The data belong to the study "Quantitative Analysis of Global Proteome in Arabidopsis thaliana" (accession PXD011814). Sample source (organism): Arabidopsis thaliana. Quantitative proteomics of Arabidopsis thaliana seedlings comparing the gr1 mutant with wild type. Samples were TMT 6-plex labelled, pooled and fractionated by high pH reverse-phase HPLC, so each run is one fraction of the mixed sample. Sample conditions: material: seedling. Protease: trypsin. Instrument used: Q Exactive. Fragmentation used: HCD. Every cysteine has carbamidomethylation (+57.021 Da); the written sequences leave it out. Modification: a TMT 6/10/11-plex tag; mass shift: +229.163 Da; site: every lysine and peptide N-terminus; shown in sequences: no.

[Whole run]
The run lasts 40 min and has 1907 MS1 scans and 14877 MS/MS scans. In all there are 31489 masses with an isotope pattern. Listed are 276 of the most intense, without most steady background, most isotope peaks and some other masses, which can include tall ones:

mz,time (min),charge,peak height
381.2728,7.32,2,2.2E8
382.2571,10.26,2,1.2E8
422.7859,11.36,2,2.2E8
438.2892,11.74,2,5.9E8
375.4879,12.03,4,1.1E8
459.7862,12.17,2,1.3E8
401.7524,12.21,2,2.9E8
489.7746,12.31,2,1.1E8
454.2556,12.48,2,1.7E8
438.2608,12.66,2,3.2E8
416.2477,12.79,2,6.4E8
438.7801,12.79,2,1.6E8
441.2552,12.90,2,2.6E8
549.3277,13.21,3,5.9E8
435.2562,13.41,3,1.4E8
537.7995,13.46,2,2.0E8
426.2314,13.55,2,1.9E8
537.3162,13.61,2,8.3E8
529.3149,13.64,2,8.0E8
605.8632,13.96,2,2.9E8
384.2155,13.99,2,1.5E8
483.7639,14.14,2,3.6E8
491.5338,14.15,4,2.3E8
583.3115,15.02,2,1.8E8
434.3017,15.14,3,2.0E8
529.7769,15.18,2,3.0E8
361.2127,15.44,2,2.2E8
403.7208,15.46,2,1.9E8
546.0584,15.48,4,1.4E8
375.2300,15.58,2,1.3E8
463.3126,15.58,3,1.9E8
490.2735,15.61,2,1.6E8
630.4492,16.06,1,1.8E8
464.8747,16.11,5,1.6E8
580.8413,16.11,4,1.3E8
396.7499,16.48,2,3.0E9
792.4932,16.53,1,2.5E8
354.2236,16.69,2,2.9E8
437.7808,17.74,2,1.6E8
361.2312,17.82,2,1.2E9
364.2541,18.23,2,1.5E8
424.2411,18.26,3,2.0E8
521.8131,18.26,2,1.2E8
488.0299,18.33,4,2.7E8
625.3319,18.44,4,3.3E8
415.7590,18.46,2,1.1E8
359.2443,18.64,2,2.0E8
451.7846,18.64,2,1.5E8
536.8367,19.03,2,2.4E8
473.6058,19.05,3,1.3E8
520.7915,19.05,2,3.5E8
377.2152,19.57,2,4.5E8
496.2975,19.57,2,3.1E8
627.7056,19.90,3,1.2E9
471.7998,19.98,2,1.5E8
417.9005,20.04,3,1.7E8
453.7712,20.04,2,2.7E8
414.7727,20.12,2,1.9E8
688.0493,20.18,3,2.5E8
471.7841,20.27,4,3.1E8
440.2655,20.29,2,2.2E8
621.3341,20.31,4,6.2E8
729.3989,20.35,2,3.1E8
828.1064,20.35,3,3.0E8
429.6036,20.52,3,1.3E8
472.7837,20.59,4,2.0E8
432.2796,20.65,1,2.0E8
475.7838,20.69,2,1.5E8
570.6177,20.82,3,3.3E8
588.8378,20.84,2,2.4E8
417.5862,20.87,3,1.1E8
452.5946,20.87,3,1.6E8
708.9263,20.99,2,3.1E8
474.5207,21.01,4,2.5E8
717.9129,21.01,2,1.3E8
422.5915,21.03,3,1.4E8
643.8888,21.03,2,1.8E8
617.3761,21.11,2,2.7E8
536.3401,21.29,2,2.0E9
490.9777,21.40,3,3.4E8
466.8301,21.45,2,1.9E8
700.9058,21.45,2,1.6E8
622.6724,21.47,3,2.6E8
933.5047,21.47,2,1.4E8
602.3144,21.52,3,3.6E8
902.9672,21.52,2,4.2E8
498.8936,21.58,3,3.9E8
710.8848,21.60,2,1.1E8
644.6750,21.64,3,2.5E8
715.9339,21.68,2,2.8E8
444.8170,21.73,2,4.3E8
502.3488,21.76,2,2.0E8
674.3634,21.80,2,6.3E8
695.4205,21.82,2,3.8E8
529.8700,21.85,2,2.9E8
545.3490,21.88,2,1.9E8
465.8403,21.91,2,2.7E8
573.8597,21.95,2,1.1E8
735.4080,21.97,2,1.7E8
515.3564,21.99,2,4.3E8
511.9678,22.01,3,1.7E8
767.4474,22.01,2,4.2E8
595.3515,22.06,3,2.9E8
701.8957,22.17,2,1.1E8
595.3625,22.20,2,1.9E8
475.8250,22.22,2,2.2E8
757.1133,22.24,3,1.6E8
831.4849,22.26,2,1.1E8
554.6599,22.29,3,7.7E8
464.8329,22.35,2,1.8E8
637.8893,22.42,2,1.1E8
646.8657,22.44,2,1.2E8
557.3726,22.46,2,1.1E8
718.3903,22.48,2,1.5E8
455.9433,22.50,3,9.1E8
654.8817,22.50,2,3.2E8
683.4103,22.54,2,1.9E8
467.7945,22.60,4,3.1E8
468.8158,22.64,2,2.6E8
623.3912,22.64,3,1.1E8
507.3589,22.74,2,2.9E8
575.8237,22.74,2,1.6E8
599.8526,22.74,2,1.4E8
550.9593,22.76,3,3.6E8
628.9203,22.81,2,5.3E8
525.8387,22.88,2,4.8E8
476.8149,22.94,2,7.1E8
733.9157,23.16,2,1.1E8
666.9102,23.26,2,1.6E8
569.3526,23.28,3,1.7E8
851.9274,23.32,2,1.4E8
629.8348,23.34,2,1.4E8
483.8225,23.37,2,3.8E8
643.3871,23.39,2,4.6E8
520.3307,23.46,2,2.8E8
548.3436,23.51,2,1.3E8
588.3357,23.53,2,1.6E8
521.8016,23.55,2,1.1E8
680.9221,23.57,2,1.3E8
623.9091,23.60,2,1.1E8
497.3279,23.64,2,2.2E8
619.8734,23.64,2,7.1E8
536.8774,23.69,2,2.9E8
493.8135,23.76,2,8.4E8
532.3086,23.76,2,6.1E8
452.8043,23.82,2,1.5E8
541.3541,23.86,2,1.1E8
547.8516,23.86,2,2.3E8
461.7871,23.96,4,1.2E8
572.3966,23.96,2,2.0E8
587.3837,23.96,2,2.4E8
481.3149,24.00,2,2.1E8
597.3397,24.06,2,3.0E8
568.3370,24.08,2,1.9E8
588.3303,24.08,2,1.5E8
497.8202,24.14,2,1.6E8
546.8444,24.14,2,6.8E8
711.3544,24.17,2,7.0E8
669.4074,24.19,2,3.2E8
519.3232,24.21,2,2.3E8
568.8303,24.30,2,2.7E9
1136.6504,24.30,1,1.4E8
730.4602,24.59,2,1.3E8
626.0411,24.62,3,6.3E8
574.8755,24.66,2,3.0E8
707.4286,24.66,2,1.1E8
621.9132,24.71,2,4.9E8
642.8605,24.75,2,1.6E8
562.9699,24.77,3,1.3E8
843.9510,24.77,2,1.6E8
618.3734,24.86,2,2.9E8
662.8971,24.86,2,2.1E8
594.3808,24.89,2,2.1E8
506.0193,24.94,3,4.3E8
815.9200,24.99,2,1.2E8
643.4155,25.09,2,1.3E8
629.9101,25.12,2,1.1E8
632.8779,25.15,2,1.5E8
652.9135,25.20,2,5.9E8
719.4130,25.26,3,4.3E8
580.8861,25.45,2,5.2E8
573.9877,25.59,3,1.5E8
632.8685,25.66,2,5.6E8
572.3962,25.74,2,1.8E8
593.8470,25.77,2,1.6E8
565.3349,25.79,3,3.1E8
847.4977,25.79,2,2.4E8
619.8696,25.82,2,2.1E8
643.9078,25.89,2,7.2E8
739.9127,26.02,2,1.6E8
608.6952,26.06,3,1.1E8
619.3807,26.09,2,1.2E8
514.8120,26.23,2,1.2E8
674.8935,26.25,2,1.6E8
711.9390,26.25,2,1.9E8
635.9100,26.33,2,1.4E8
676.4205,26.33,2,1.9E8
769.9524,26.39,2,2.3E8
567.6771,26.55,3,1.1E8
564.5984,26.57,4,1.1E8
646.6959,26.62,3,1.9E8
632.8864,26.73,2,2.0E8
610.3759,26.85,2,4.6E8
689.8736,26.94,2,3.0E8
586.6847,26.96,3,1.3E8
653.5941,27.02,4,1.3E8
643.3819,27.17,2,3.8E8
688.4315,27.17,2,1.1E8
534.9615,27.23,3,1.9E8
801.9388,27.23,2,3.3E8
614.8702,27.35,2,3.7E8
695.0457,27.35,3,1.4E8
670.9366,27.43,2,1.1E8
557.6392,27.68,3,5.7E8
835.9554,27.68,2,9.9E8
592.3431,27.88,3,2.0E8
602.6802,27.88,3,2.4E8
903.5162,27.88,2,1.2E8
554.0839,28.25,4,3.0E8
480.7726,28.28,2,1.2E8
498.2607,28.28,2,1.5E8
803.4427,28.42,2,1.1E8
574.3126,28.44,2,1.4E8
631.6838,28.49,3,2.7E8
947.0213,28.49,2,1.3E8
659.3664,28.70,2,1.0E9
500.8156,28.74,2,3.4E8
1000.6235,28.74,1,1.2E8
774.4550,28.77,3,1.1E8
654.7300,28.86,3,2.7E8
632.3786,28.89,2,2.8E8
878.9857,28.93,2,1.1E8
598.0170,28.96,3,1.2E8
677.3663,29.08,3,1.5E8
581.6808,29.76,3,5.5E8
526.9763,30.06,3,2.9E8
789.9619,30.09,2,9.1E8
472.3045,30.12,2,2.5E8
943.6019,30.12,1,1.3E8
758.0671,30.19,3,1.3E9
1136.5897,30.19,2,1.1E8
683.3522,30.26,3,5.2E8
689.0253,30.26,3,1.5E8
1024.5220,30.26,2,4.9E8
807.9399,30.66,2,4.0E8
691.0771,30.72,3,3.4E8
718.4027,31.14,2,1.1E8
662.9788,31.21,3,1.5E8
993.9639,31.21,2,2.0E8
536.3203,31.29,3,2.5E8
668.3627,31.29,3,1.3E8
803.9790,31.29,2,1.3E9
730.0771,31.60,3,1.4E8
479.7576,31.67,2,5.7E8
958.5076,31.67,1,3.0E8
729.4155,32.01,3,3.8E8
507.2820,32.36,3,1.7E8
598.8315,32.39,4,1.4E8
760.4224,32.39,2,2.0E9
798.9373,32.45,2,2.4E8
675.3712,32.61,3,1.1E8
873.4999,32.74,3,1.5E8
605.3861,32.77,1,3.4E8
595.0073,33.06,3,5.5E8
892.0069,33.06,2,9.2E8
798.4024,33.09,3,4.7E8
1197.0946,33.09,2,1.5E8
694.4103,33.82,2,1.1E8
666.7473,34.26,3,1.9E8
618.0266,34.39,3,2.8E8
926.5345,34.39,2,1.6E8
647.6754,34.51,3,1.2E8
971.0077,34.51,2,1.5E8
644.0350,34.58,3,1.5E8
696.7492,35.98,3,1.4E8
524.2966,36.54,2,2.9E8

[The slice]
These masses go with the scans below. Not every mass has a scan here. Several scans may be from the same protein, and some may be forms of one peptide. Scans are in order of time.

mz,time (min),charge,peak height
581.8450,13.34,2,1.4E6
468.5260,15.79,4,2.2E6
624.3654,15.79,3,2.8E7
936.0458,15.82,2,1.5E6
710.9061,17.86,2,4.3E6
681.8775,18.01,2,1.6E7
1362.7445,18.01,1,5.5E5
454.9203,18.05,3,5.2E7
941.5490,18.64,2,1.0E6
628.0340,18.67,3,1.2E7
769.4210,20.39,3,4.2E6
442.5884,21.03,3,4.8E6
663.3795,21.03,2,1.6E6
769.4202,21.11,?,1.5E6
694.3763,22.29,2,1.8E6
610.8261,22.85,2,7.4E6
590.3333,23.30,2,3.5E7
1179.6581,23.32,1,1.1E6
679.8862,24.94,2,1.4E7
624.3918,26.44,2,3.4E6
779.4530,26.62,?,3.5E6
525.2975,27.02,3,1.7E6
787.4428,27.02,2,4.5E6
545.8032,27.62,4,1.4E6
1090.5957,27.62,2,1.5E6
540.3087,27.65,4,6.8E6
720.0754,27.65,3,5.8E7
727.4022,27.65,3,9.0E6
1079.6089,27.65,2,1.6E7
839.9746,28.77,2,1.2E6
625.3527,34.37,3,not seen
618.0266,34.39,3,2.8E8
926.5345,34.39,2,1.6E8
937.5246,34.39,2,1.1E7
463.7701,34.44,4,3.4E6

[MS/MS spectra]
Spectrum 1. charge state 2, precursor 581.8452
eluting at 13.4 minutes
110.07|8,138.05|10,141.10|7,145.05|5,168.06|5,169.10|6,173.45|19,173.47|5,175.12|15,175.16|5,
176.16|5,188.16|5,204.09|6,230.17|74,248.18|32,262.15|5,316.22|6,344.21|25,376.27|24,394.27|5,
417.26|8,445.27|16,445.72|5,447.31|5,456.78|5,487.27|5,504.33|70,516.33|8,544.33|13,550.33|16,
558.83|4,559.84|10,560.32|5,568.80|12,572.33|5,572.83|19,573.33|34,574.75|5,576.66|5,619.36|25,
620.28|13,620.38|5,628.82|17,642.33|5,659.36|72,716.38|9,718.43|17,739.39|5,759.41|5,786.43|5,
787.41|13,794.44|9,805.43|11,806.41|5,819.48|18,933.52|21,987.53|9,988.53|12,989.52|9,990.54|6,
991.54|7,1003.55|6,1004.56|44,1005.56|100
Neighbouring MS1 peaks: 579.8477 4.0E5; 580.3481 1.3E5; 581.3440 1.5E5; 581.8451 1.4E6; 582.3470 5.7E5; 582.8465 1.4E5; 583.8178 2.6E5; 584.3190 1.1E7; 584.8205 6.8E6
Annotation:
ion	m/z
y1+	376.27
y2+	447.31
y3+	504.33
y4+	619.36
y5+	718.43
y6+	819.48
b1+	344.21
b2+	445.27
b3+	544.33
b4+	659.36
b5+	716.38
b6+	787.41
b4-NH3+	642.33
a1+	316.22
a2+	417.26
a3+	516.33
prec-H2O++	572.83
prec-NH3++	573.33
whole tag	230.17
Plausible peptides:
- NTVDGAK [very strong]
Source protein: Bifunctional protein FolD 2 (FOLD2, Q9LHH7)

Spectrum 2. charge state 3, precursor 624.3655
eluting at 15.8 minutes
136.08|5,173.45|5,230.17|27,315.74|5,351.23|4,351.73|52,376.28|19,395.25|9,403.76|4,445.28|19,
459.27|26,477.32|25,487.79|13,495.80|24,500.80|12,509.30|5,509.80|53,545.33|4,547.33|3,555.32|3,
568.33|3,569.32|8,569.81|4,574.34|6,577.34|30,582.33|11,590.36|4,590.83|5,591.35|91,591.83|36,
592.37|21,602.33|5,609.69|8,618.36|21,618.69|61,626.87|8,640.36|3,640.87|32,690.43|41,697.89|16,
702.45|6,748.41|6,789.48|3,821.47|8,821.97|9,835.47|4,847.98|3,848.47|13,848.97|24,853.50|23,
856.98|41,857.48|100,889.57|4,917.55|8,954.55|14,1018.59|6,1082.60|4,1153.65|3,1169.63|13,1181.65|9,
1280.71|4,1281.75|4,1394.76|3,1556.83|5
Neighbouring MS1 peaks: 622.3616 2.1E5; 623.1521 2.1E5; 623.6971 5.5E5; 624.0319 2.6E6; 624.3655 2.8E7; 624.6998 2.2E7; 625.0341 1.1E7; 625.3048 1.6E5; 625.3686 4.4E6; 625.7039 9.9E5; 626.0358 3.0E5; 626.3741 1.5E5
Annotation:
ion	m/z
y1+	376.28
y2+	477.32
y4+	690.43
y5+	853.50
y6+	954.55
y7+	1082.60
y8+	1169.63
b2+	702.45
b2++	351.73
b3+	789.48
b3++	395.25
b4+	917.55
b4++	459.27
b5+	1018.59
b5++	509.80
b6+	1181.65
b7+	1280.71
b7++	640.87
b8+	1394.76
b8++	697.89
b9++	748.41
y3-NH3+	574.34
b5-H2O++	500.80
b6-H2O++	582.33
prec-H2O+++	618.36
prec-NH3+++	618.69
Y immonium	136.08
whole tag	230.17
Plausible peptides:
- KDSQTYVNTK [very strong]
Source protein: Bifunctional protein FolD 2 (FOLD2, Q9LHH7)

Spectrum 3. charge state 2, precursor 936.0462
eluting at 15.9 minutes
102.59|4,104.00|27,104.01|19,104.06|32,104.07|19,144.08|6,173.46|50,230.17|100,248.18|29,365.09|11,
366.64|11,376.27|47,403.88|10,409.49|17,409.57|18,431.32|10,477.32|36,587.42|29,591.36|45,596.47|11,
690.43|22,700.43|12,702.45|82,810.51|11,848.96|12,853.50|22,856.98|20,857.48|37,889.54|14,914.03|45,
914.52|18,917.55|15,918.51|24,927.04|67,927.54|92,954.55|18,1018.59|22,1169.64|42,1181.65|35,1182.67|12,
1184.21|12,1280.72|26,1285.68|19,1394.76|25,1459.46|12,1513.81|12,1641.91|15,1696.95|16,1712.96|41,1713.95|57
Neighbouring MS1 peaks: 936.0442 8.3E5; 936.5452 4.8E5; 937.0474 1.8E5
The same neutral mass as scan 2, at another charge and at about the same time. Recurring here: that scan's b7+, b8+, y1+, y2+, y4+, y5+, y6+ and y8+.
Annotation:
ion	m/z
y1+	376.27
y2+	477.32
y3+	591.36
y4+	690.43
y5+	853.50
y6+	954.55
y8+	1169.64
b1+	587.42
b2+	702.45
b4+	917.55
b5+	1018.59
b6+	1181.65
b7+	1280.72
b8+	1394.76
a4+	889.54
prec-H2O++	927.04
prec-NH3++	927.54
whole tag	230.17
Plausible peptides:
- KDSQTYVNTK [very strong]
Source protein: Bifunctional protein FolD 2 (FOLD2, Q9LHH7)

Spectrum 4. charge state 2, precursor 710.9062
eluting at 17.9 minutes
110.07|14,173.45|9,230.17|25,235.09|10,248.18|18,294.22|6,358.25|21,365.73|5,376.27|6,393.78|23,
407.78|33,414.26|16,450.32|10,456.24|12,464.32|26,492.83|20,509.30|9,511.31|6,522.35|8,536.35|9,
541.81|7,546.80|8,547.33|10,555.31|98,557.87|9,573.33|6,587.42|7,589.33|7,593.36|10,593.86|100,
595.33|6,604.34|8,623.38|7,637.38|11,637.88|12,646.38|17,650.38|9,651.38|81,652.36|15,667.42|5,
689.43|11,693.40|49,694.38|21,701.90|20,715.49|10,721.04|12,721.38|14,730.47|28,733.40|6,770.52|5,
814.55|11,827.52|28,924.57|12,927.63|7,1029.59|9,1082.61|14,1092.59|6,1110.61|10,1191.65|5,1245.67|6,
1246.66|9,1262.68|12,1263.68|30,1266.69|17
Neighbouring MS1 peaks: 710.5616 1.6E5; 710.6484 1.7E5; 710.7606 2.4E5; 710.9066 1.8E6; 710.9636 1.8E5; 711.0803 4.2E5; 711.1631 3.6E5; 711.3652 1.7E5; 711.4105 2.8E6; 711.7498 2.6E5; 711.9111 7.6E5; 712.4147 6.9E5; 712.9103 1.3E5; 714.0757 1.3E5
Annotation:
ion	m/z
y2+	235.09
b1+	587.42
b2+	715.49
b3+	814.55
b4+	927.63
b4++	464.32
b5++	492.83
b6++	536.35
b7++	593.86
b8++	637.38
prec-H2O++	701.90
whole tag	230.17
b8++ 13C	637.88
Plausible peptides:
- KQVLGSDSE [strong]
Source protein: Protein CURVATURE THYLAKOID 1D, chloroplastic (CURT1D, Q8LDD3)

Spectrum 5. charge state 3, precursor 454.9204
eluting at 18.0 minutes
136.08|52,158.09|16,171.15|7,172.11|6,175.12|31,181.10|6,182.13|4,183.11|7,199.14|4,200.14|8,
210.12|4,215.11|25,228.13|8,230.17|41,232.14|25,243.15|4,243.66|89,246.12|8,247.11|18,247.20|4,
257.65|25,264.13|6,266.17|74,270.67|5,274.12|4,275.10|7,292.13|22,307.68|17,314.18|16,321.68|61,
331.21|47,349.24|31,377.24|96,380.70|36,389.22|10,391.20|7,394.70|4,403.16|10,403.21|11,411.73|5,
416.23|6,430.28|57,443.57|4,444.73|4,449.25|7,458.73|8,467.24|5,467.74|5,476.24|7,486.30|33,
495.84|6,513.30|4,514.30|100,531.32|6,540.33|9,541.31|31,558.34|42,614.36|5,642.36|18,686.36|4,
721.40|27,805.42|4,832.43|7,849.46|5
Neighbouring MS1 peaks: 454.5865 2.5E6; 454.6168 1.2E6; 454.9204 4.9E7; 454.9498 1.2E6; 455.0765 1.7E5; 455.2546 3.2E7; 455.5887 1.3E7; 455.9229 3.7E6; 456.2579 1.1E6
Annotation:
ion	m/z
y1+	175.12
y2+	232.14
y3+	331.21
y4+	430.28
y5+	558.34
y6+	721.40
y7+	849.46
b1+	377.24
b2+	514.30
b2++	257.65
b3+	642.36
b3++	321.68
b4+	805.42
b4++	403.21
b5++	467.24
y1-NH3+	158.09
y2-NH3+	215.11
y3-NH3+	314.18
y5-NH3+	541.31
y7-NH3+	832.43
b4-NH3++	394.70
b5-NH3++	458.73
a1+	349.24
a2+	486.30
a3+	614.36
prec-NH3+++	449.25
int(VV-CO)	171.15
int(VV)	199.14
int(QV-CO)	200.14
int(QV)	228.13
int(QY-CO)	264.13
int(QY)	292.13
int(YQV)	391.20
Y immonium	136.08
whole tag	230.17
Plausible peptides:
- FHQYQVVGR [very strong]
Source protein: Large ribosomal subunit protein eL20y (RPL18AB, P51418) (or a close relative)

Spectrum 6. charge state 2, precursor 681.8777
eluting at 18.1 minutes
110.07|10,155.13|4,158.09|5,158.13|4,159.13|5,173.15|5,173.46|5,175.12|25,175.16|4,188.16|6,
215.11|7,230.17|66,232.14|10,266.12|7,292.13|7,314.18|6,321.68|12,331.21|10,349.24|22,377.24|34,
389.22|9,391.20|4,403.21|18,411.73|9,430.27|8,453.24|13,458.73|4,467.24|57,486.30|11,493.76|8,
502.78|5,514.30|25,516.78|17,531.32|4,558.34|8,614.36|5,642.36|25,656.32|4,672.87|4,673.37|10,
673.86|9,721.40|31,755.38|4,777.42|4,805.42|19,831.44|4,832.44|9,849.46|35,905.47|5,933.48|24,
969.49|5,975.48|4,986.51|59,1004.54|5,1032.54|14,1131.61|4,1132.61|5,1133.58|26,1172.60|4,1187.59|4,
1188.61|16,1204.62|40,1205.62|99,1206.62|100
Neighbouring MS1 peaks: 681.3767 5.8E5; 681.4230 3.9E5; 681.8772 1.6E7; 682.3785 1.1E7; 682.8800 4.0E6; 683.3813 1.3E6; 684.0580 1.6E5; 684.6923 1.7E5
The same neutral mass as scan 5, in a different charge state and at about the same time. The peaks in common include that scan's b5++, y1+, y2+, y3+, y4+, y5+, y6+ and y7+.
Annotation:
ion	m/z
y1+	175.12
y2+	232.14
y3+	331.21
y4+	430.27
y5+	558.34
y6+	721.40
y7+	849.46
y8+	986.51
y8++	493.76
b1+	377.24
b2+	514.30
b3+	642.36
b4+	805.42
b4++	403.21
b5+	933.48
b5++	467.24
b6+	1032.54
b6++	516.78
b7+	1131.61
y1-NH3+	158.09
y2-NH3+	215.11
y3-NH3+	314.18
y7-NH3+	832.44
y8-NH3+	969.49
b5-NH3++	458.73
a1+	349.24
a2+	486.30
a3+	614.36
prec-H2O++	672.87
int(HQ)	266.12
int(QY)	292.13
int(YQV)	391.20
H immonium	110.07
whole tag	230.17
Plausible peptides:
- FHQYQVVGR [very strong]
Source protein: Large ribosomal subunit protein eL20y (RPL18AB, P51418) (or a close relative)

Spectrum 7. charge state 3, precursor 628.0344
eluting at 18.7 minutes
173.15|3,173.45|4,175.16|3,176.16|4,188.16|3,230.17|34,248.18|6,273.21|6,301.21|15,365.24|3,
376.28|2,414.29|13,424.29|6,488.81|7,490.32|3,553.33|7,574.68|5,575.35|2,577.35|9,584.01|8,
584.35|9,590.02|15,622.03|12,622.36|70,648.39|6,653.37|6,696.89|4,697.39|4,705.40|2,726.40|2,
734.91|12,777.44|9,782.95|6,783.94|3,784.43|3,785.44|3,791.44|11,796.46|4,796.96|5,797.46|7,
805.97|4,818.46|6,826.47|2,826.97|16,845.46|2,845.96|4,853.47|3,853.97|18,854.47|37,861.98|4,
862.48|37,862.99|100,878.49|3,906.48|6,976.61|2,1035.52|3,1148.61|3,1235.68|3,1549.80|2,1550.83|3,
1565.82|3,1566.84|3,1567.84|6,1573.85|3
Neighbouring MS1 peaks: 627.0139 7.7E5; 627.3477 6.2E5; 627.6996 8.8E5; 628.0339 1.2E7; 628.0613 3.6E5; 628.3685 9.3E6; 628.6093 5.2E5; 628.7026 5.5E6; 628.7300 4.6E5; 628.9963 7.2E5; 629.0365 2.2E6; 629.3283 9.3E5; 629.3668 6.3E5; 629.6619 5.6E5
Annotation:
ion	m/z
y2+	490.32
y3++	424.29
y4+	976.61
y4++	488.81
y5++	553.33
y7++	653.37
y8++	734.91
y9++	791.44
b1+	301.21
b2+	414.29
b3+	577.35
b4+	648.39
b5+	777.44
b6+	906.48
b7+	1035.52
b8++	696.89
y8-NH3++	726.40
a1+	273.21
prec-H2O+++	622.03
prec-NH3+++	622.36
whole tag	230.17
b8++ 13C	697.39
Plausible peptides:
- ALYAEEEKKN [very strong]
Source protein: Fructose-1,6-bisphosphatase, cytosolic (CYFBP, Q9MA79)

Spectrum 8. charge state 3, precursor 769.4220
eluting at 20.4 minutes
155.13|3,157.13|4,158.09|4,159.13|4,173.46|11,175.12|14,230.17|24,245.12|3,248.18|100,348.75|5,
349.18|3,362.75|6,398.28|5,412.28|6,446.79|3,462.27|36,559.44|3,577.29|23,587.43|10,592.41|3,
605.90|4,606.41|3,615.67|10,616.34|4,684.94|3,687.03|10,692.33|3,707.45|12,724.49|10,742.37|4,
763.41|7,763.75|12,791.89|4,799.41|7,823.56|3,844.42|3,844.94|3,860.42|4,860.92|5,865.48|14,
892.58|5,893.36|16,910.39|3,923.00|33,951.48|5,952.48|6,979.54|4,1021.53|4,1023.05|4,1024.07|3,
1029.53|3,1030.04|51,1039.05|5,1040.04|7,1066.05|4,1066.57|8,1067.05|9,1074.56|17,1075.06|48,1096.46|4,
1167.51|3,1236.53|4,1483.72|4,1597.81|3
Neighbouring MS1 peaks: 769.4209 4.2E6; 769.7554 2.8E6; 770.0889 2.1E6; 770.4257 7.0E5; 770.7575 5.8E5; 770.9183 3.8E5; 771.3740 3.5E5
Annotation: none made
Plausible peptides: no confident match

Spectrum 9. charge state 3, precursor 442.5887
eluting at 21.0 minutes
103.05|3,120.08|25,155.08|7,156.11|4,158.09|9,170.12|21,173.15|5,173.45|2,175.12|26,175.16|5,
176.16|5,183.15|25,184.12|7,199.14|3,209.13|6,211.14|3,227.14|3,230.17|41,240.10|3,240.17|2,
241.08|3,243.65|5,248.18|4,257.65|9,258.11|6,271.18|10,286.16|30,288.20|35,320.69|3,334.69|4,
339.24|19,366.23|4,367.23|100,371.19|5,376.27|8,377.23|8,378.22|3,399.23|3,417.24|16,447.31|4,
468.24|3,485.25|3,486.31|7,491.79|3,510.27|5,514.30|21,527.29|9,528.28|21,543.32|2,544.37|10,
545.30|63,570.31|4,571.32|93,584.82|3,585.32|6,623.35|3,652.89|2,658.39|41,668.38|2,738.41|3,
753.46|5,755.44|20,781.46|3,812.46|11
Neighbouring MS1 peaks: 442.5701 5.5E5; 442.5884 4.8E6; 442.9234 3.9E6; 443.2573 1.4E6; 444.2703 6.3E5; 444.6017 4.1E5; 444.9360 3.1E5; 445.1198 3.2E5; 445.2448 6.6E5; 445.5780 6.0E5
Annotation:
ion	m/z
y1+	175.12
y2+	288.20
y3+	417.24
y3++	209.13
y4+	545.30
y5+	658.39
y6+	755.44
y6++	378.22
y7+	812.46
b1+	367.23
b1++	184.12
b2+	514.30
b2++	257.65
b3+	571.32
b3++	286.16
b4+	668.38
b4++	334.69
y1-NH3+	158.09
y2-NH3+	271.18
y3-H2O+	399.23
y4-H2O+	527.29
y4-NH3+	528.28
y5-H2O++	320.69
y6-NH3+	738.41
a1+	339.24
a2+	486.31
a3+	543.32
int(GP)	155.08
int(PI-CO)	183.15
int(PI)	211.14
int(QE-H2O)	240.10
int(QE)	258.11
int(IQE)	371.19
int(PIQE)	468.24
F immonium	120.08
whole tag	230.17
Plausible peptides:
- HFGPIQELR [very strong]
Source protein: Dentin sialophosphoprotein-like protein (T5N23_120, Q9M1S4)

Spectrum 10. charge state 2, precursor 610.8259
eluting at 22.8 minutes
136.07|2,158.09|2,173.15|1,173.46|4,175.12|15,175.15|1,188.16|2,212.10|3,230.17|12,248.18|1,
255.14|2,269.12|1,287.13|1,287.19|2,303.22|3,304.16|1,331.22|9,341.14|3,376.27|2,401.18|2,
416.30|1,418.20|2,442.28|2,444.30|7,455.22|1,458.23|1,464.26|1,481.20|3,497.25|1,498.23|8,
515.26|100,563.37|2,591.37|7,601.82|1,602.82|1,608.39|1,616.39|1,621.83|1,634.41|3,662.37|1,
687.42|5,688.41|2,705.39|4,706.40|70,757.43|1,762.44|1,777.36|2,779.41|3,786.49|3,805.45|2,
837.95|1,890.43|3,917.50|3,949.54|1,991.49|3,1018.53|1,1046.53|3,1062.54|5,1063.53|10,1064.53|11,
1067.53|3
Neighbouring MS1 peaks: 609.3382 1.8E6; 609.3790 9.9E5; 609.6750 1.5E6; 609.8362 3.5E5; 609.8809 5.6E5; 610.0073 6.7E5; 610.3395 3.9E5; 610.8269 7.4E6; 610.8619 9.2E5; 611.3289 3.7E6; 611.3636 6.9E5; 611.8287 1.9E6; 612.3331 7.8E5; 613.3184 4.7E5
Annotation:
ion	m/z
y1+	175.12
y2+	304.16
y3+	418.20
y4+	515.26
y6+	777.36
y7+	890.43
b1+	331.22
b2+	444.30
b3+	591.37
b4+	706.40
b6+	917.50
b7+	1046.53
y1-NH3+	158.09
y2-NH3+	287.13
y3-NH3+	401.18
y4-H2O+	497.25
y4-NH3+	498.23
a1+	303.22
a2+	416.30
a3+	563.37
a7+	1018.53
prec-H2O++	601.82
int(PN)	212.10
int(PNE)	341.14
whole tag	230.17
Plausible peptides:
- TLFDPNER [very strong]
Source protein: Photosystem II D1 precursor processing protein PSB27-H2, chloroplastic (PSB27-2, Q9ZVZ9)

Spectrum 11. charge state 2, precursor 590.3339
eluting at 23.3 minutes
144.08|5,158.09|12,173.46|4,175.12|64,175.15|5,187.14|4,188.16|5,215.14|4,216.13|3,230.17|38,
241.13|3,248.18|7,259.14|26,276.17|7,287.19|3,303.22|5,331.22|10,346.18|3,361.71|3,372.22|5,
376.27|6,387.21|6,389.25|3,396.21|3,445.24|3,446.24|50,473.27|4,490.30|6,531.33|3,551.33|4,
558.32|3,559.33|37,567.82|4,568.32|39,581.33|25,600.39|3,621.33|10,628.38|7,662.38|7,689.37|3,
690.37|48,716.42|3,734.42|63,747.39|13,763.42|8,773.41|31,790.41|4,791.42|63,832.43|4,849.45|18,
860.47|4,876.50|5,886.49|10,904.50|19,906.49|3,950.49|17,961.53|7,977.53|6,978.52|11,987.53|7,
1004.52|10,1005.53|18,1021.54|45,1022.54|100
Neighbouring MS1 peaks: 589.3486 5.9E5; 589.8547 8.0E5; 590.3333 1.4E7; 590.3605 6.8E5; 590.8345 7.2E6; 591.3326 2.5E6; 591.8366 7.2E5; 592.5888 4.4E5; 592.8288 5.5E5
Annotation:
ion	m/z
y1+	175.12
y2+	276.17
y3+	389.25
y4+	490.30
y5+	621.33
y6+	734.42
y7+	849.45
b1+	331.22
b2+	446.24
b3+	559.33
b4+	690.37
b5+	791.42
b6+	904.50
y1-NH3+	158.09
y2-NH3+	259.14
y3-NH3+	372.22
y4-NH3+	473.27
y6-H2O+	716.42
y7-NH3+	832.43
b5-H2O+	773.41
b6-H2O+	886.49
b7-H2O+	987.53
a1+	303.22
a3+	531.33
a4+	662.38
a5+	763.42
a6+	876.50
prec-H2O++	581.33
int(TI-CO)	187.14
int(TI)	215.14
whole tag	230.17
Plausible peptides:
- TDLMTITR [very strong]
Source protein: Fructose-1,6-bisphosphatase, cytosolic (CYFBP, Q9MA79)

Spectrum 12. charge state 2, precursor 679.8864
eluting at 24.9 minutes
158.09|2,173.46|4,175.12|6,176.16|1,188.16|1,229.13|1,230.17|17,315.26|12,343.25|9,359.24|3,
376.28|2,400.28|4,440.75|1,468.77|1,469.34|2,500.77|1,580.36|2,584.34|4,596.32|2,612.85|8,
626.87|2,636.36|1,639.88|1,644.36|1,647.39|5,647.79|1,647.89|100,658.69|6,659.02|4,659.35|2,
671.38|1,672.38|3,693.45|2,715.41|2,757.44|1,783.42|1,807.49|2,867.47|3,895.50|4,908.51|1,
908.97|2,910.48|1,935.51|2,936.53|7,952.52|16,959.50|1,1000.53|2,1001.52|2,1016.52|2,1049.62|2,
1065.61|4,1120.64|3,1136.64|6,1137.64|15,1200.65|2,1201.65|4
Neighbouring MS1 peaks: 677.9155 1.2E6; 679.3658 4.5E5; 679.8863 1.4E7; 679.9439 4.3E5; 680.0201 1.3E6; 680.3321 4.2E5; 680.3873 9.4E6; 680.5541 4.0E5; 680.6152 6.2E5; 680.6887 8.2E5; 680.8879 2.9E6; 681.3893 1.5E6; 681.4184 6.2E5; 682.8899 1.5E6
Annotation:
ion	m/z
y1+	175.12
y3+	359.24
y6+	715.41
y8+	959.50
y9+	1016.52
b1+	343.25
b2+	400.28
b4+	644.36
b5+	757.44
b7+	1000.53
y1-NH3+	158.09
y2-NH3+	229.13
y8-CH4SO+	895.50
y9-CH4SO+	952.52
b4-CH4SO+	580.36
b5-CH4SO+	693.45
b6-CH4SO+	807.49
b7-CH4SO+	936.53
b8-CH4SO+	1049.62
a1+	315.26
a3+	469.34
prec-CH4SO++	647.89
prec-NH3++	671.38
whole tag	230.17
Plausible peptides:
- IGPM(+15.99)LNELAR [very strong]
Source protein: Inactive GDSL esterase/lipase-like protein 23 (GLL23, Q8W4H8)

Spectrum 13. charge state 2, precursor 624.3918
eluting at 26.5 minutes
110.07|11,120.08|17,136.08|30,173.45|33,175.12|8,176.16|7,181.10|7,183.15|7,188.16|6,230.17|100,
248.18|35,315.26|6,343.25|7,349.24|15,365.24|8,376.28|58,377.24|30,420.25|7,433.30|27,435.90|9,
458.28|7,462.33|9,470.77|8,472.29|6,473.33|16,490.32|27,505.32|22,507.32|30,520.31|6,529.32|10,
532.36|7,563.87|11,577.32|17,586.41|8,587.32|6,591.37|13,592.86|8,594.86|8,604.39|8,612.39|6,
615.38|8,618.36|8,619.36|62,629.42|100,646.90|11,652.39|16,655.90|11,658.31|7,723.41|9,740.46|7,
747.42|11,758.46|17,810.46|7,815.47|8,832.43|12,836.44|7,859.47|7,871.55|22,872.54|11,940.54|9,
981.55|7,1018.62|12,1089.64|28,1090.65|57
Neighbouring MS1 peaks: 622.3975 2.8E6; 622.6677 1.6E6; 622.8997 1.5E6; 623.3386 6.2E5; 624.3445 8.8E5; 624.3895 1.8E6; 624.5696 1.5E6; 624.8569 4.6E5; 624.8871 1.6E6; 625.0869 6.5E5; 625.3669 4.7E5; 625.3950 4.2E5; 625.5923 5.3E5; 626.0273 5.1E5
Annotation:
ion	m/z
y1+	376.28
y2+	433.30
y3+	532.36
y4+	629.42
y5+	758.46
y6+	871.55
b1+	377.24
b2+	490.32
b3+	619.36
y4-NH3+	612.39
y5-H2O+	740.46
a1+	349.24
a2+	462.33
a3+	591.37
prec-H2O++	615.38
F immonium	120.08
whole tag	230.17
Plausible peptides:
- FLEPVGK [very strong]
Source protein: hypothetical protein (At2g36835, A0A178VTC0)

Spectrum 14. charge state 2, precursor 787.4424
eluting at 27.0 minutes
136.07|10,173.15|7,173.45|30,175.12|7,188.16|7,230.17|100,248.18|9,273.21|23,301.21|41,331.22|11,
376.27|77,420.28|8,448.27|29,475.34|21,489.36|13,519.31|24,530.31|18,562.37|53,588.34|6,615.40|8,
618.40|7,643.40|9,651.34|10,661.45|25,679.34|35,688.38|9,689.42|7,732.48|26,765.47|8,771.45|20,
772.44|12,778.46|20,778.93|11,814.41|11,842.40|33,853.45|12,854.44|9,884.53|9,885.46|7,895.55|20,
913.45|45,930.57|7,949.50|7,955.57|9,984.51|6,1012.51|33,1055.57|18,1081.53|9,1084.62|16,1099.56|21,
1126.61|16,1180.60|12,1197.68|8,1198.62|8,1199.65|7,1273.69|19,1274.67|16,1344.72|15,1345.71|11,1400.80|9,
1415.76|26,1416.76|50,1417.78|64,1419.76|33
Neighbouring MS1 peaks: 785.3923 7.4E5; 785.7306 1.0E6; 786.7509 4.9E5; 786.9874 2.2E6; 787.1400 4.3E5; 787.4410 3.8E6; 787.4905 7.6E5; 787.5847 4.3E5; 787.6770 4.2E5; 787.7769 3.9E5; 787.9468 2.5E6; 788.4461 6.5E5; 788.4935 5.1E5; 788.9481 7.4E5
Annotation:
ion	m/z
y1+	376.27
y2+	475.34
y3+	562.37
y4+	661.45
y5+	732.48
y6+	895.55
y7+	1055.57
y8+	1126.61
y9+	1273.69
b1+	301.21
b2+	448.27
b3+	519.31
b4+	679.34
b5+	842.40
b6+	913.45
b7+	1012.51
b8+	1099.56
b9+	1198.62
b8-H2O+	1081.53
b9-H2O+	1180.60
a1+	273.21
a2+	420.28
a4+	651.34
a5+	814.41
a7+	984.51
prec-NH3++	778.93
Y immonium	136.07
whole tag	230.17
Plausible peptides:
- AFACYAVSVK [very strong]
Source protein: Uncharacterized protein (AN1_LOCUS5528, A0A654EL59)
Looks chimeric with: TAQLQLAEIK [z=2] - y2+ 489.36, b3+ 530.31, y3+ 618.40, b4+ 643.40, b5+ 771.45, b7+ 955.57, b8+ 1084.62

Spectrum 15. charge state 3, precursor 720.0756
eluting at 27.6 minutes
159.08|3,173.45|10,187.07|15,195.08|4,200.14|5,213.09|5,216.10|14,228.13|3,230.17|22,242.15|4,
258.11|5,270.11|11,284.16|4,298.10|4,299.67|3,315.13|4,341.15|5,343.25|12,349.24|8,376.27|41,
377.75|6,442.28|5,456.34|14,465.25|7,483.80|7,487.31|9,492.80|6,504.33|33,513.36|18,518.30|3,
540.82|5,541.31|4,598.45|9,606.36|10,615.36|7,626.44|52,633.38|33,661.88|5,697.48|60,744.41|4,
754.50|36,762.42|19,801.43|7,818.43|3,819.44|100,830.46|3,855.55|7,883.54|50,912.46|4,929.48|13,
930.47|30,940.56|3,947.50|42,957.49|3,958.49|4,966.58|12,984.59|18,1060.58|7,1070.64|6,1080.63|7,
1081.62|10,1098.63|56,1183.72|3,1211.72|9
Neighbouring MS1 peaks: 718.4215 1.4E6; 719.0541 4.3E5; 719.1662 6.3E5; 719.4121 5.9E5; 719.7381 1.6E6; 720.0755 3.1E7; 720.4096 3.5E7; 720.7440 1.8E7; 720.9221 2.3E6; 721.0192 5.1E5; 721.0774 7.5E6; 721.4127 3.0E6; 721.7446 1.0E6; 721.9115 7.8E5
Annotation:
ion	m/z
y1+	376.27
y2+	504.33
y3+	633.38
y4+	762.42
y5+	819.44
y6+	947.50
y7+	1060.58
b1+	343.25
b2+	456.34
b3+	513.36
b4+	626.44
b5+	697.48
b6+	754.50
b7+	883.54
b8+	984.59
b9+	1098.63
b10+	1211.72
y2-NH3+	487.31
y3-H2O+	615.36
y4-H2O+	744.41
y5-H2O+	801.43
y6-H2O+	929.48
y6-NH3+	930.47
y6-H2O++	465.25
b8-H2O+	966.58
b9-H2O+	1080.63
b9-NH3+	1081.62
a4+	598.45
a7+	855.55
a9+	1070.64
a10+	1183.72
int(GE-CO)	159.08
int(GE)	187.07
int(NI-CO)	200.14
int(TN)	216.10
int(NI)	228.13
int(IQ)	242.15
int(EQ)	258.11
int(QGE)	315.13
whole tag	230.17
Plausible peptides:
- LIGLAGETNIQGEEQK [very strong]
Source protein: Fructose-1,6-bisphosphatase, cytosolic (CYFBP, Q9MA79)

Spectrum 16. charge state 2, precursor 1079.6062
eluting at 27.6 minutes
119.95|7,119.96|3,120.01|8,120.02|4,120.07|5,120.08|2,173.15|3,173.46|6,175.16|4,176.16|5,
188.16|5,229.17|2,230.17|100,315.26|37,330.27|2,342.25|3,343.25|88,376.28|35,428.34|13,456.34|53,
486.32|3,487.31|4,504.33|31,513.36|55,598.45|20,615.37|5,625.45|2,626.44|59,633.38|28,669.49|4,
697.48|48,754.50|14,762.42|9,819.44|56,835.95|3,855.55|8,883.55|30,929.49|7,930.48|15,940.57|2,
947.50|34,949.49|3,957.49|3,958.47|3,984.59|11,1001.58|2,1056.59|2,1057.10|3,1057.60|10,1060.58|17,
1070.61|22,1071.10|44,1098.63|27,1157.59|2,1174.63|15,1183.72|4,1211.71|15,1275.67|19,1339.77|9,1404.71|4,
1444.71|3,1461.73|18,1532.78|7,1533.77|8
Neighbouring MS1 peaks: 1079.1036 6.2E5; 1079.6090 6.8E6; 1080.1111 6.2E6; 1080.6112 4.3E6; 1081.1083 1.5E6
The same neutral mass as scan 15, at another charge and at about the same time. Recurring here: scan 15's b10+, y1+, y2+, y3+, y4+, y5+, y6+ and y7+.
Annotation:
ion	m/z
y1+	376.28
y2+	504.33
y3+	633.38
y4+	762.42
y5+	819.44
y6+	947.50
y7+	1060.58
y8+	1174.63
y9+	1275.67
y10+	1404.71
y11+	1461.73
y12+	1532.78
b1+	343.25
b2+	456.34
b3+	513.36
b4+	626.44
b5+	697.48
b6+	754.50
b7+	883.55
b8+	984.59
b9+	1098.63
b10+	1211.71
b11+	1339.77
y2-H2O+	486.32
y2-NH3+	487.31
y3-H2O+	615.37
y6-H2O+	929.49
y6-NH3+	930.48
y11-NH3+	1444.71
a1+	315.26
a2+	428.34
a4+	598.45
a5+	669.49
a7+	855.55
a10+	1183.72
prec-NH3++	1071.10
whole tag	230.17
y12+ 13C	1533.77
Plausible peptides:
- LIGLAGETNIQGEEQK [very strong]
Source protein: Fructose-1,6-bisphosphatase, cytosolic (CYFBP, Q9MA79)

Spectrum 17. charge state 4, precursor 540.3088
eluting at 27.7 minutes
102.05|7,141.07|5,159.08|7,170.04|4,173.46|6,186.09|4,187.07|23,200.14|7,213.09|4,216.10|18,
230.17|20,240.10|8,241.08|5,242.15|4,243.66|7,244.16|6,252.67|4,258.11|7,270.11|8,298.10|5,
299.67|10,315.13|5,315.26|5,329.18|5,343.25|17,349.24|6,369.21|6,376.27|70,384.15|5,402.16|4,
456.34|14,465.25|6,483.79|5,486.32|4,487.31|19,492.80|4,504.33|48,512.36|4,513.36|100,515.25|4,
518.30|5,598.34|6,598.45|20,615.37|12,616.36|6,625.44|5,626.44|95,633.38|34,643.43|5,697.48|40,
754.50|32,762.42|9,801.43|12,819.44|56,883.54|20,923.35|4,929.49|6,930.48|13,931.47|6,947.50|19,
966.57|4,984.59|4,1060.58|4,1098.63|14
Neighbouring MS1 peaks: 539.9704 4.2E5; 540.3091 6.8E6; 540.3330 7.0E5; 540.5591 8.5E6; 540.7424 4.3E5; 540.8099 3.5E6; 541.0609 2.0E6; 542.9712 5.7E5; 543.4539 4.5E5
Same neutral mass as scan 15, in a different charge state and at about the same time. Recurring here: scan 15's b9+, y1+, y2+, y3+, y4+, y5+, y6+ and y7+.
Annotation:
ion	m/z
y1+	376.27
y2+	504.33
y2++	252.67
y3+	633.38
y4+	762.42
y5+	819.44
y6+	947.50
y7+	1060.58
b1+	343.25
b2+	456.34
b3+	513.36
b4+	626.44
b5+	697.48
b6+	754.50
b7+	883.54
b8+	984.59
b9+	1098.63
y2-NH3+	487.31
y2-NH3++	244.16
y3-H2O+	615.37
y5-H2O+	801.43
y6-H2O+	929.49
y6-NH3+	930.48
y6-H2O++	465.25
b8-H2O+	966.57
a1+	315.26
a4+	598.45
int(GE-CO)	159.08
int(QG)	186.09
int(GE)	187.07
int(TN)	216.10
int(EQ-H2O)	240.10
int(IQ)	242.15
int(EQ)	258.11
int(QGE)	315.13
int(TNI)	329.18
int(GETN)	402.16
E immonium	102.05
whole tag	230.17
Plausible peptides:
- LIGLAGETNIQGEEQK [very strong]
Source protein: Fructose-1,6-bisphosphatase, cytosolic (CYFBP, Q9MA79)

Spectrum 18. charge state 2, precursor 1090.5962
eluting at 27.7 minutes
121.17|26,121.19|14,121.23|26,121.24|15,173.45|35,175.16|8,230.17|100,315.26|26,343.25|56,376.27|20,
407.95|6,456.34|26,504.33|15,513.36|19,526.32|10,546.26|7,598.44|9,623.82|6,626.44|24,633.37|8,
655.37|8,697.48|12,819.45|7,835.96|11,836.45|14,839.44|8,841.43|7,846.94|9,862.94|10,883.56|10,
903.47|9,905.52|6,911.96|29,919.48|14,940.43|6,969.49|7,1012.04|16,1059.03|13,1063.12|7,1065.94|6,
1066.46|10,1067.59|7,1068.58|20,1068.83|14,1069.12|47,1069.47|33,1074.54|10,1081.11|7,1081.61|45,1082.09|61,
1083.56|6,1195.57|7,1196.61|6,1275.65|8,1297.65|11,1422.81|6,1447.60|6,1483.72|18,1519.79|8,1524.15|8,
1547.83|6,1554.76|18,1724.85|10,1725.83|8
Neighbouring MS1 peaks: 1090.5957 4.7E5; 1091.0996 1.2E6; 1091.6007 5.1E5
Against scan 17, this peptide measures about 21.97 Da heavier. The peaks in common include scan 17's b2+, b3+, b4+, b5+, b7+, y1+, y2+ and y3+. Moved by the same mass: that scan's y6+ to 969.49.
Annotation:
ion	m/z
y1+	376.27
y2+	504.33
y3+	633.37
y5+	841.43
y6+	969.49
y8+	1196.61
y9+	1297.65
y11+	1483.72
y12+	1554.76
y14+	1724.85
y14++	862.94
y15++	919.48
b1+	343.25
b2+	456.34
b3+	513.36
b4+	626.44
b5+	697.48
b7+	883.56
b13+	1547.83
a1+	315.26
prec-H2O++	1081.61
prec-NH3++	1082.09
whole tag	230.17
Plausible peptides:
- LIGLAGETNIQGEEQK plus a sodium ion in place of a proton (+21.982 Da), site not determined [strong]
Source protein: Fructose-1,6-bisphosphatase, cytosolic (CYFBP, Q9MA79)

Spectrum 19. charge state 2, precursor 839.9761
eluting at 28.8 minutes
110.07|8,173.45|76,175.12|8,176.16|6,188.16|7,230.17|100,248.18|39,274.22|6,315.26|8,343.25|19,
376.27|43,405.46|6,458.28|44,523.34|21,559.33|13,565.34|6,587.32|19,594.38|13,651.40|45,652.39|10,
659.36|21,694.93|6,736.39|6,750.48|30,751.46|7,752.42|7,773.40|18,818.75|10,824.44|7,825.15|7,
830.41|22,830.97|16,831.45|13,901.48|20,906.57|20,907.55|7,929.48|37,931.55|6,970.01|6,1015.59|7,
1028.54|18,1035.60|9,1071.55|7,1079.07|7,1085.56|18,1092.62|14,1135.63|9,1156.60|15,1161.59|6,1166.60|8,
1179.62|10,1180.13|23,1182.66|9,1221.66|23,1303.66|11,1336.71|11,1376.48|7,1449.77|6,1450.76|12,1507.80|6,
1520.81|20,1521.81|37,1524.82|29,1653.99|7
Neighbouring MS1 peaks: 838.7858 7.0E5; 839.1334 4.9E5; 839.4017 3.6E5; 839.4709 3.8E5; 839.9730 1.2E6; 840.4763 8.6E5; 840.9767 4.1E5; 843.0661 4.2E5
Annotation:
ion	m/z
y1+	376.27
y2+	523.34
y3+	594.38
y4+	651.40
y5+	750.48
y7+	906.57
y8+	1035.60
y9+	1092.62
y10+	1221.66
y11+	1336.71
b1+	343.25
b2+	458.28
b3+	587.32
b5+	773.40
b6+	830.41
b7+	929.48
b8+	1028.54
b9+	1085.56
b10+	1156.60
b11+	1303.66
a1+	315.26
a3+	559.33
a7+	901.48
prec-H2O++	830.97
prec-NH3++	831.45
whole tag	230.17
Plausible peptides:
- LDEGEGVVGAFK [very strong]
Source protein: Photosystem II D1 precursor processing protein PSB27-H2, chloroplastic (PSB27-2, Q9ZVZ9)

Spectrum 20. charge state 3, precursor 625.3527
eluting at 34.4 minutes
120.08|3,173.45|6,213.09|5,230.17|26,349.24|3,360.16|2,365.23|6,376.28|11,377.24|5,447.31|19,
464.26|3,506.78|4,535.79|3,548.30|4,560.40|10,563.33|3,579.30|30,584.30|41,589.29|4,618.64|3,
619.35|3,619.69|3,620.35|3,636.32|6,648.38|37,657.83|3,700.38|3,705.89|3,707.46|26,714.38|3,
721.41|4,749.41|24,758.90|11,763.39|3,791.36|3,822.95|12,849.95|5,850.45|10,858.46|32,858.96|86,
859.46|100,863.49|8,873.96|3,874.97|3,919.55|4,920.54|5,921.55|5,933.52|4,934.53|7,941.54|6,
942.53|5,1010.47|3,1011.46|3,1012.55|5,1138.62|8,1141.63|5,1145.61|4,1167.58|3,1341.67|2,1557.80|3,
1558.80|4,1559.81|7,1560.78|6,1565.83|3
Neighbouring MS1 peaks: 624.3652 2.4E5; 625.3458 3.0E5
Annotation:
ion	m/z
y1+	376.28
y2+	447.31
y3+	560.40
y4+	707.46
y7++	506.78
y8++	563.33
y10++	648.38
y11++	705.89
b1+	377.24
b3+	579.30
b4+	636.32
b5+	749.41
b7+	933.52
b9+	1167.58
a1+	349.24
a5+	721.41
prec-H2O+++	619.35
F immonium	120.08
whole tag	230.17
prec-H2O+++ 13C	619.69
Plausible peptides:
- FSDGLIAPDFLAK with a sodium ion in place of a proton (+21.982 Da) (unlocalised) [strong]
Source protein: Inactive GDSL esterase/lipase-like protein 23 (GLL23, Q8W4H8)

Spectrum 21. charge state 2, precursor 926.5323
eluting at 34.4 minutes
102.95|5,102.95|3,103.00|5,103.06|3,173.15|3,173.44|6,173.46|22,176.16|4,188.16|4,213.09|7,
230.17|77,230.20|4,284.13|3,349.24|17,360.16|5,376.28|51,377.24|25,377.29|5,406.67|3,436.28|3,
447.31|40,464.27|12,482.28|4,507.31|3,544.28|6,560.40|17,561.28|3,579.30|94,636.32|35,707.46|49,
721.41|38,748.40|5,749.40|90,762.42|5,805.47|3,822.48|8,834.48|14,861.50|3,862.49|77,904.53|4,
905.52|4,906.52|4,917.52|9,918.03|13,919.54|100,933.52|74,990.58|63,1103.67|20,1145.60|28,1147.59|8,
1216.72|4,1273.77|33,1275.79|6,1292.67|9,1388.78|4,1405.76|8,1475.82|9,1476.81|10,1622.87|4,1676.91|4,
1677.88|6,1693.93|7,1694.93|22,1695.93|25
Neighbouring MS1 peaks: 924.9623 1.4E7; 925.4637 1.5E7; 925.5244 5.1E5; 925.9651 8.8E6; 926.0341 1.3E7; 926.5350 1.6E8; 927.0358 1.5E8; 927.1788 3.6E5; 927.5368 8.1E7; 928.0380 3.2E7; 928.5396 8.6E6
Compared with scan 20, this peptide measures about 21.99 Da lighter. The peaks in common include that scan's b3+, b4+, b5+, b7+, y1+, y2+, y3+ and y4+. Shifted by that mass: that scan's b9+ to 1145.60.
Annotation:
ion	m/z
y1+	376.28
y2+	447.31
y3+	560.40
y4+	707.46
y5+	822.48
y6+	919.54
y7+	990.58
y8+	1103.67
y10+	1273.77
y12+	1475.82
b1+	377.24
b2+	464.27
b3+	579.30
b4+	636.32
b5+	749.40
b6+	862.49
b7+	933.52
b9+	1145.60
b10+	1292.67
b11+	1405.76
y5-NH3+	805.47
b3-H2O+	561.28
a1+	349.24
a2+	436.28
a5+	721.41
prec-H2O++	917.52
int(PD)	213.09
int(APD)	284.13
int(PDF)	360.16
whole tag	230.17
y12+ 13C	1476.81
Plausible peptides:
- FSDGLIAPDFLAK [very strong]
Source protein: Inactive GDSL esterase/lipase-like protein 23 (GLL23, Q8W4H8)

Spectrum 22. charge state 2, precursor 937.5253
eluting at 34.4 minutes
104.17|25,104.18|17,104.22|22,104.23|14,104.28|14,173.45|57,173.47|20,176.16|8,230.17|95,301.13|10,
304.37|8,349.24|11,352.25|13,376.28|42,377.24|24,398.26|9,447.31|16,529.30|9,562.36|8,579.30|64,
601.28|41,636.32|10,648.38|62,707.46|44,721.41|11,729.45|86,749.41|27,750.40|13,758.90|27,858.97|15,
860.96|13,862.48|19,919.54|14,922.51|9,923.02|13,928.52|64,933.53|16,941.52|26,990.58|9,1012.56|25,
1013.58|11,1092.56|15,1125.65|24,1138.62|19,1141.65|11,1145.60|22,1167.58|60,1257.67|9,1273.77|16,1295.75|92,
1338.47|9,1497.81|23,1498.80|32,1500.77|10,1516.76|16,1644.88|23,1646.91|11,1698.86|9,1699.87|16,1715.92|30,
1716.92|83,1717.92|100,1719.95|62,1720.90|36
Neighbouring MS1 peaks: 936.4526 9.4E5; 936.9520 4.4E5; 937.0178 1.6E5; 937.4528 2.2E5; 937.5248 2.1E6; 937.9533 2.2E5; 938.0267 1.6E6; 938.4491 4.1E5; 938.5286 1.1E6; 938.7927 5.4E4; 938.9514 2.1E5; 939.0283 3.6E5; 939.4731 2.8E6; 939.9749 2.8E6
The same neutral mass as scan 20, in a different charge state and at about the same time. Shared peaks include scan 20's b4+, b5+, b7+, b9+, y1+, y2+, y4+ and y10++.
Annotation:
ion	m/z
y1+	376.28
y2+	447.31
y4+	707.46
y6+	941.52
y7+	1012.56
y8+	1125.65
y10+	1295.75
y10++	648.38
y12+	1497.81
b1+	377.24
b3+	579.30
b4+	636.32
b5+	749.41
b6+	862.48
b7+	933.53
b9+	1167.58
b12+	1498.80
a1+	349.24
a5+	721.41
prec-H2O++	928.52
whole tag	230.17
Plausible peptides:
- FSDGLIAPDFLAK with a sodium ion in place of a proton (+21.982 Da); the site is not settled [strong]
Source protein: Inactive GDSL esterase/lipase-like protein 23 (GLL23, Q8W4H8)

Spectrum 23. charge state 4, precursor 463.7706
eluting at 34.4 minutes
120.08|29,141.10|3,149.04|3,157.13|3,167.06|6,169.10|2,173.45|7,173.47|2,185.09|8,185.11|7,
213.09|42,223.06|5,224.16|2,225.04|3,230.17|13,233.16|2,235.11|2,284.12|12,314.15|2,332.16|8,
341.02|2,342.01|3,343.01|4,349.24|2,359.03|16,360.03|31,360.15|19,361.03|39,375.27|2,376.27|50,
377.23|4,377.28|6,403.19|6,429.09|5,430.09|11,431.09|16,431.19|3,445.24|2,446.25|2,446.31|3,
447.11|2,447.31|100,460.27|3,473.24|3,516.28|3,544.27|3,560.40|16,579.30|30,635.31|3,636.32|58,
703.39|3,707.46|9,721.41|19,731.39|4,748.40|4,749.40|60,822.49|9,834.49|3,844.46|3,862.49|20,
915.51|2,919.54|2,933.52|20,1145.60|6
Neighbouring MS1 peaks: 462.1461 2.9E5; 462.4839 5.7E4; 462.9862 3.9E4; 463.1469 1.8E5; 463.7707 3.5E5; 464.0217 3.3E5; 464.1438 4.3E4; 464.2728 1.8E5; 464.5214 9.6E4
Same neutral mass as scan 21, at another charge and at about the same time. Shared peaks include scan 21's b7+, b9+, y1+, y2+, y3+, y4+, y5+ and y6+.
Annotation:
ion	m/z
y1+	376.27
y2+	447.31
y2++	224.16
y3+	560.40
y4+	707.46
y5+	822.49
y6+	919.54
y6++	460.27
b1+	377.23
b3+	579.30
b4+	636.32
b5+	749.40
b6+	862.49
b7+	933.52
b9+	1145.60
b5-H2O+	731.39
b7-H2O+	915.51
a1+	349.24
a5+	721.41
a6+	834.49
int(AP-CO)	141.10
int(AP)	169.10
int(PD-CO)	185.09
int(PD)	213.09
int(APD)	284.12
int(PDF)	360.15
int(APDF)	431.19
int(PDFL)	473.24
int(PDFLA)	544.27
F immonium	120.08
whole tag	230.17
Plausible peptides:
- FSDGLIAPDFLAK [very strong]
Source protein: Inactive GDSL esterase/lipase-like protein 23 (GLL23, Q8W4H8)

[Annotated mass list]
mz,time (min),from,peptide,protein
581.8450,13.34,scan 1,NTVDGAK,FOLD2
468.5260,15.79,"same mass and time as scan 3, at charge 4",KDSQTYVNTK,FOLD2
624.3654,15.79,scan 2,KDSQTYVNTK,FOLD2
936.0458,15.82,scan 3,KDSQTYVNTK,FOLD2
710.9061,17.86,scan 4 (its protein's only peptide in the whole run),KQVLGSDSE,CURT1D (rests on one peptide)
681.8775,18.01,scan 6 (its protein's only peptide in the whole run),FHQYQVVGR,RPL18AB (or a close relative) (rests on one peptide)
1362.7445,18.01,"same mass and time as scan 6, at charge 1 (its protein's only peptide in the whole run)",FHQYQVVGR,RPL18AB (or a close relative) (rests on one peptide)
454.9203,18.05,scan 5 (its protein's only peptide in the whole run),FHQYQVVGR,RPL18AB (or a close relative) (rests on one peptide)
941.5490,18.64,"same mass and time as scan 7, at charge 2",ALYAEEEKKN,CYFBP
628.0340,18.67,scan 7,ALYAEEEKKN,CYFBP
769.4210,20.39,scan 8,not assigned,-
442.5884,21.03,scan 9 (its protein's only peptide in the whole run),HFGPIQELR,Dentin sialophosphoprotein-like protein (Q9M1S4) (rests on one peptide)
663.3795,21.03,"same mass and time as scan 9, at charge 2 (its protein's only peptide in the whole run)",HFGPIQELR,Dentin sialophosphoprotein-like protein (Q9M1S4) (rests on one peptide)
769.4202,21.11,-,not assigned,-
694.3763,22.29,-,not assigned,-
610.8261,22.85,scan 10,TLFDPNER,PSB27-2
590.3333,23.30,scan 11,TDLMTITR,CYFBP
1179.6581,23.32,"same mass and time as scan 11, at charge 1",TDLMTITR,CYFBP
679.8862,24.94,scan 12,IGPM(+15.99)LNELAR,GLL23
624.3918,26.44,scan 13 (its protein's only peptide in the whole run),FLEPVGK,hypothetical protein (A0A178VTC0) (rests on one peptide)
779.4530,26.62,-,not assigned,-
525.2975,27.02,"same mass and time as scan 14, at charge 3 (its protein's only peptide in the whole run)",AFACYAVSVK,Uncharacterized protein (A0A654EL59) (rests on one peptide)
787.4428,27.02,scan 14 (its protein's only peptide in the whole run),AFACYAVSVK,Uncharacterized protein (A0A654EL59) (rests on one peptide)
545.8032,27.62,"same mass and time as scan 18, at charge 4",LIGLAGETNIQGEEQK with a sodium ion in place of a proton (+21.982 Da); the site is not settled,CYFBP
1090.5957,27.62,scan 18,"LIGLAGETNIQGEEQK and a sodium ion in place of a proton (+21.982 Da), position not fixed by the fragments",CYFBP
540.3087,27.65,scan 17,LIGLAGETNIQGEEQK,CYFBP
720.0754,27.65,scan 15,LIGLAGETNIQGEEQK,CYFBP
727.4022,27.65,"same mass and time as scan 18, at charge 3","LIGLAGETNIQGEEQK, carrying a sodium ion in place of a proton (+21.982 Da) at an undetermined site",CYFBP
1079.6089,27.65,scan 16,LIGLAGETNIQGEEQK,CYFBP
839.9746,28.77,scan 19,LDEGEGVVGAFK,PSB27-2
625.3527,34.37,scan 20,"FSDGLIAPDFLAK and a sodium ion in place of a proton (+21.982 Da), position not fixed by the fragments",GLL23
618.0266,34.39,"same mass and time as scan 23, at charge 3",FSDGLIAPDFLAK,GLL23
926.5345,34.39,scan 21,FSDGLIAPDFLAK,GLL23
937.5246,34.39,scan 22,"FSDGLIAPDFLAK plus a sodium ion in place of a proton (+21.982 Da), site not determined",GLL23
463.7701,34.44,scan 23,FSDGLIAPDFLAK,GLL23

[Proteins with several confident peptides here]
- Scans 1, 2 and 3: 2 peptides of Bifunctional protein FolD 2 (FOLD2, Q9LHH7). These scans cover residues 51-60 and 288-294 of its 299 residues.
- Scans 7, 11, 15, 16, 17 and 18: 3 peptides of Fructose-1,6-bisphosphatase, cytosolic (CYFBP, Q9MA79). These scans cover residues 10-17, 59-74 and 332-341 of its 341 residues.
- Scans 10 and 19: 2 peptides of Photosystem II D1 precursor processing protein PSB27-H2, chloroplastic (PSB27-2, Q9ZVZ9). These scans cover residues 72-91 of its 199 residues.
- Scans 12, 20, 21, 22 and 23: 2 peptides of Inactive GDSL esterase/lipase-like protein 23 (GLL23, Q8W4H8). These scans cover residues 76-88 and 244-253 of its 386 residues.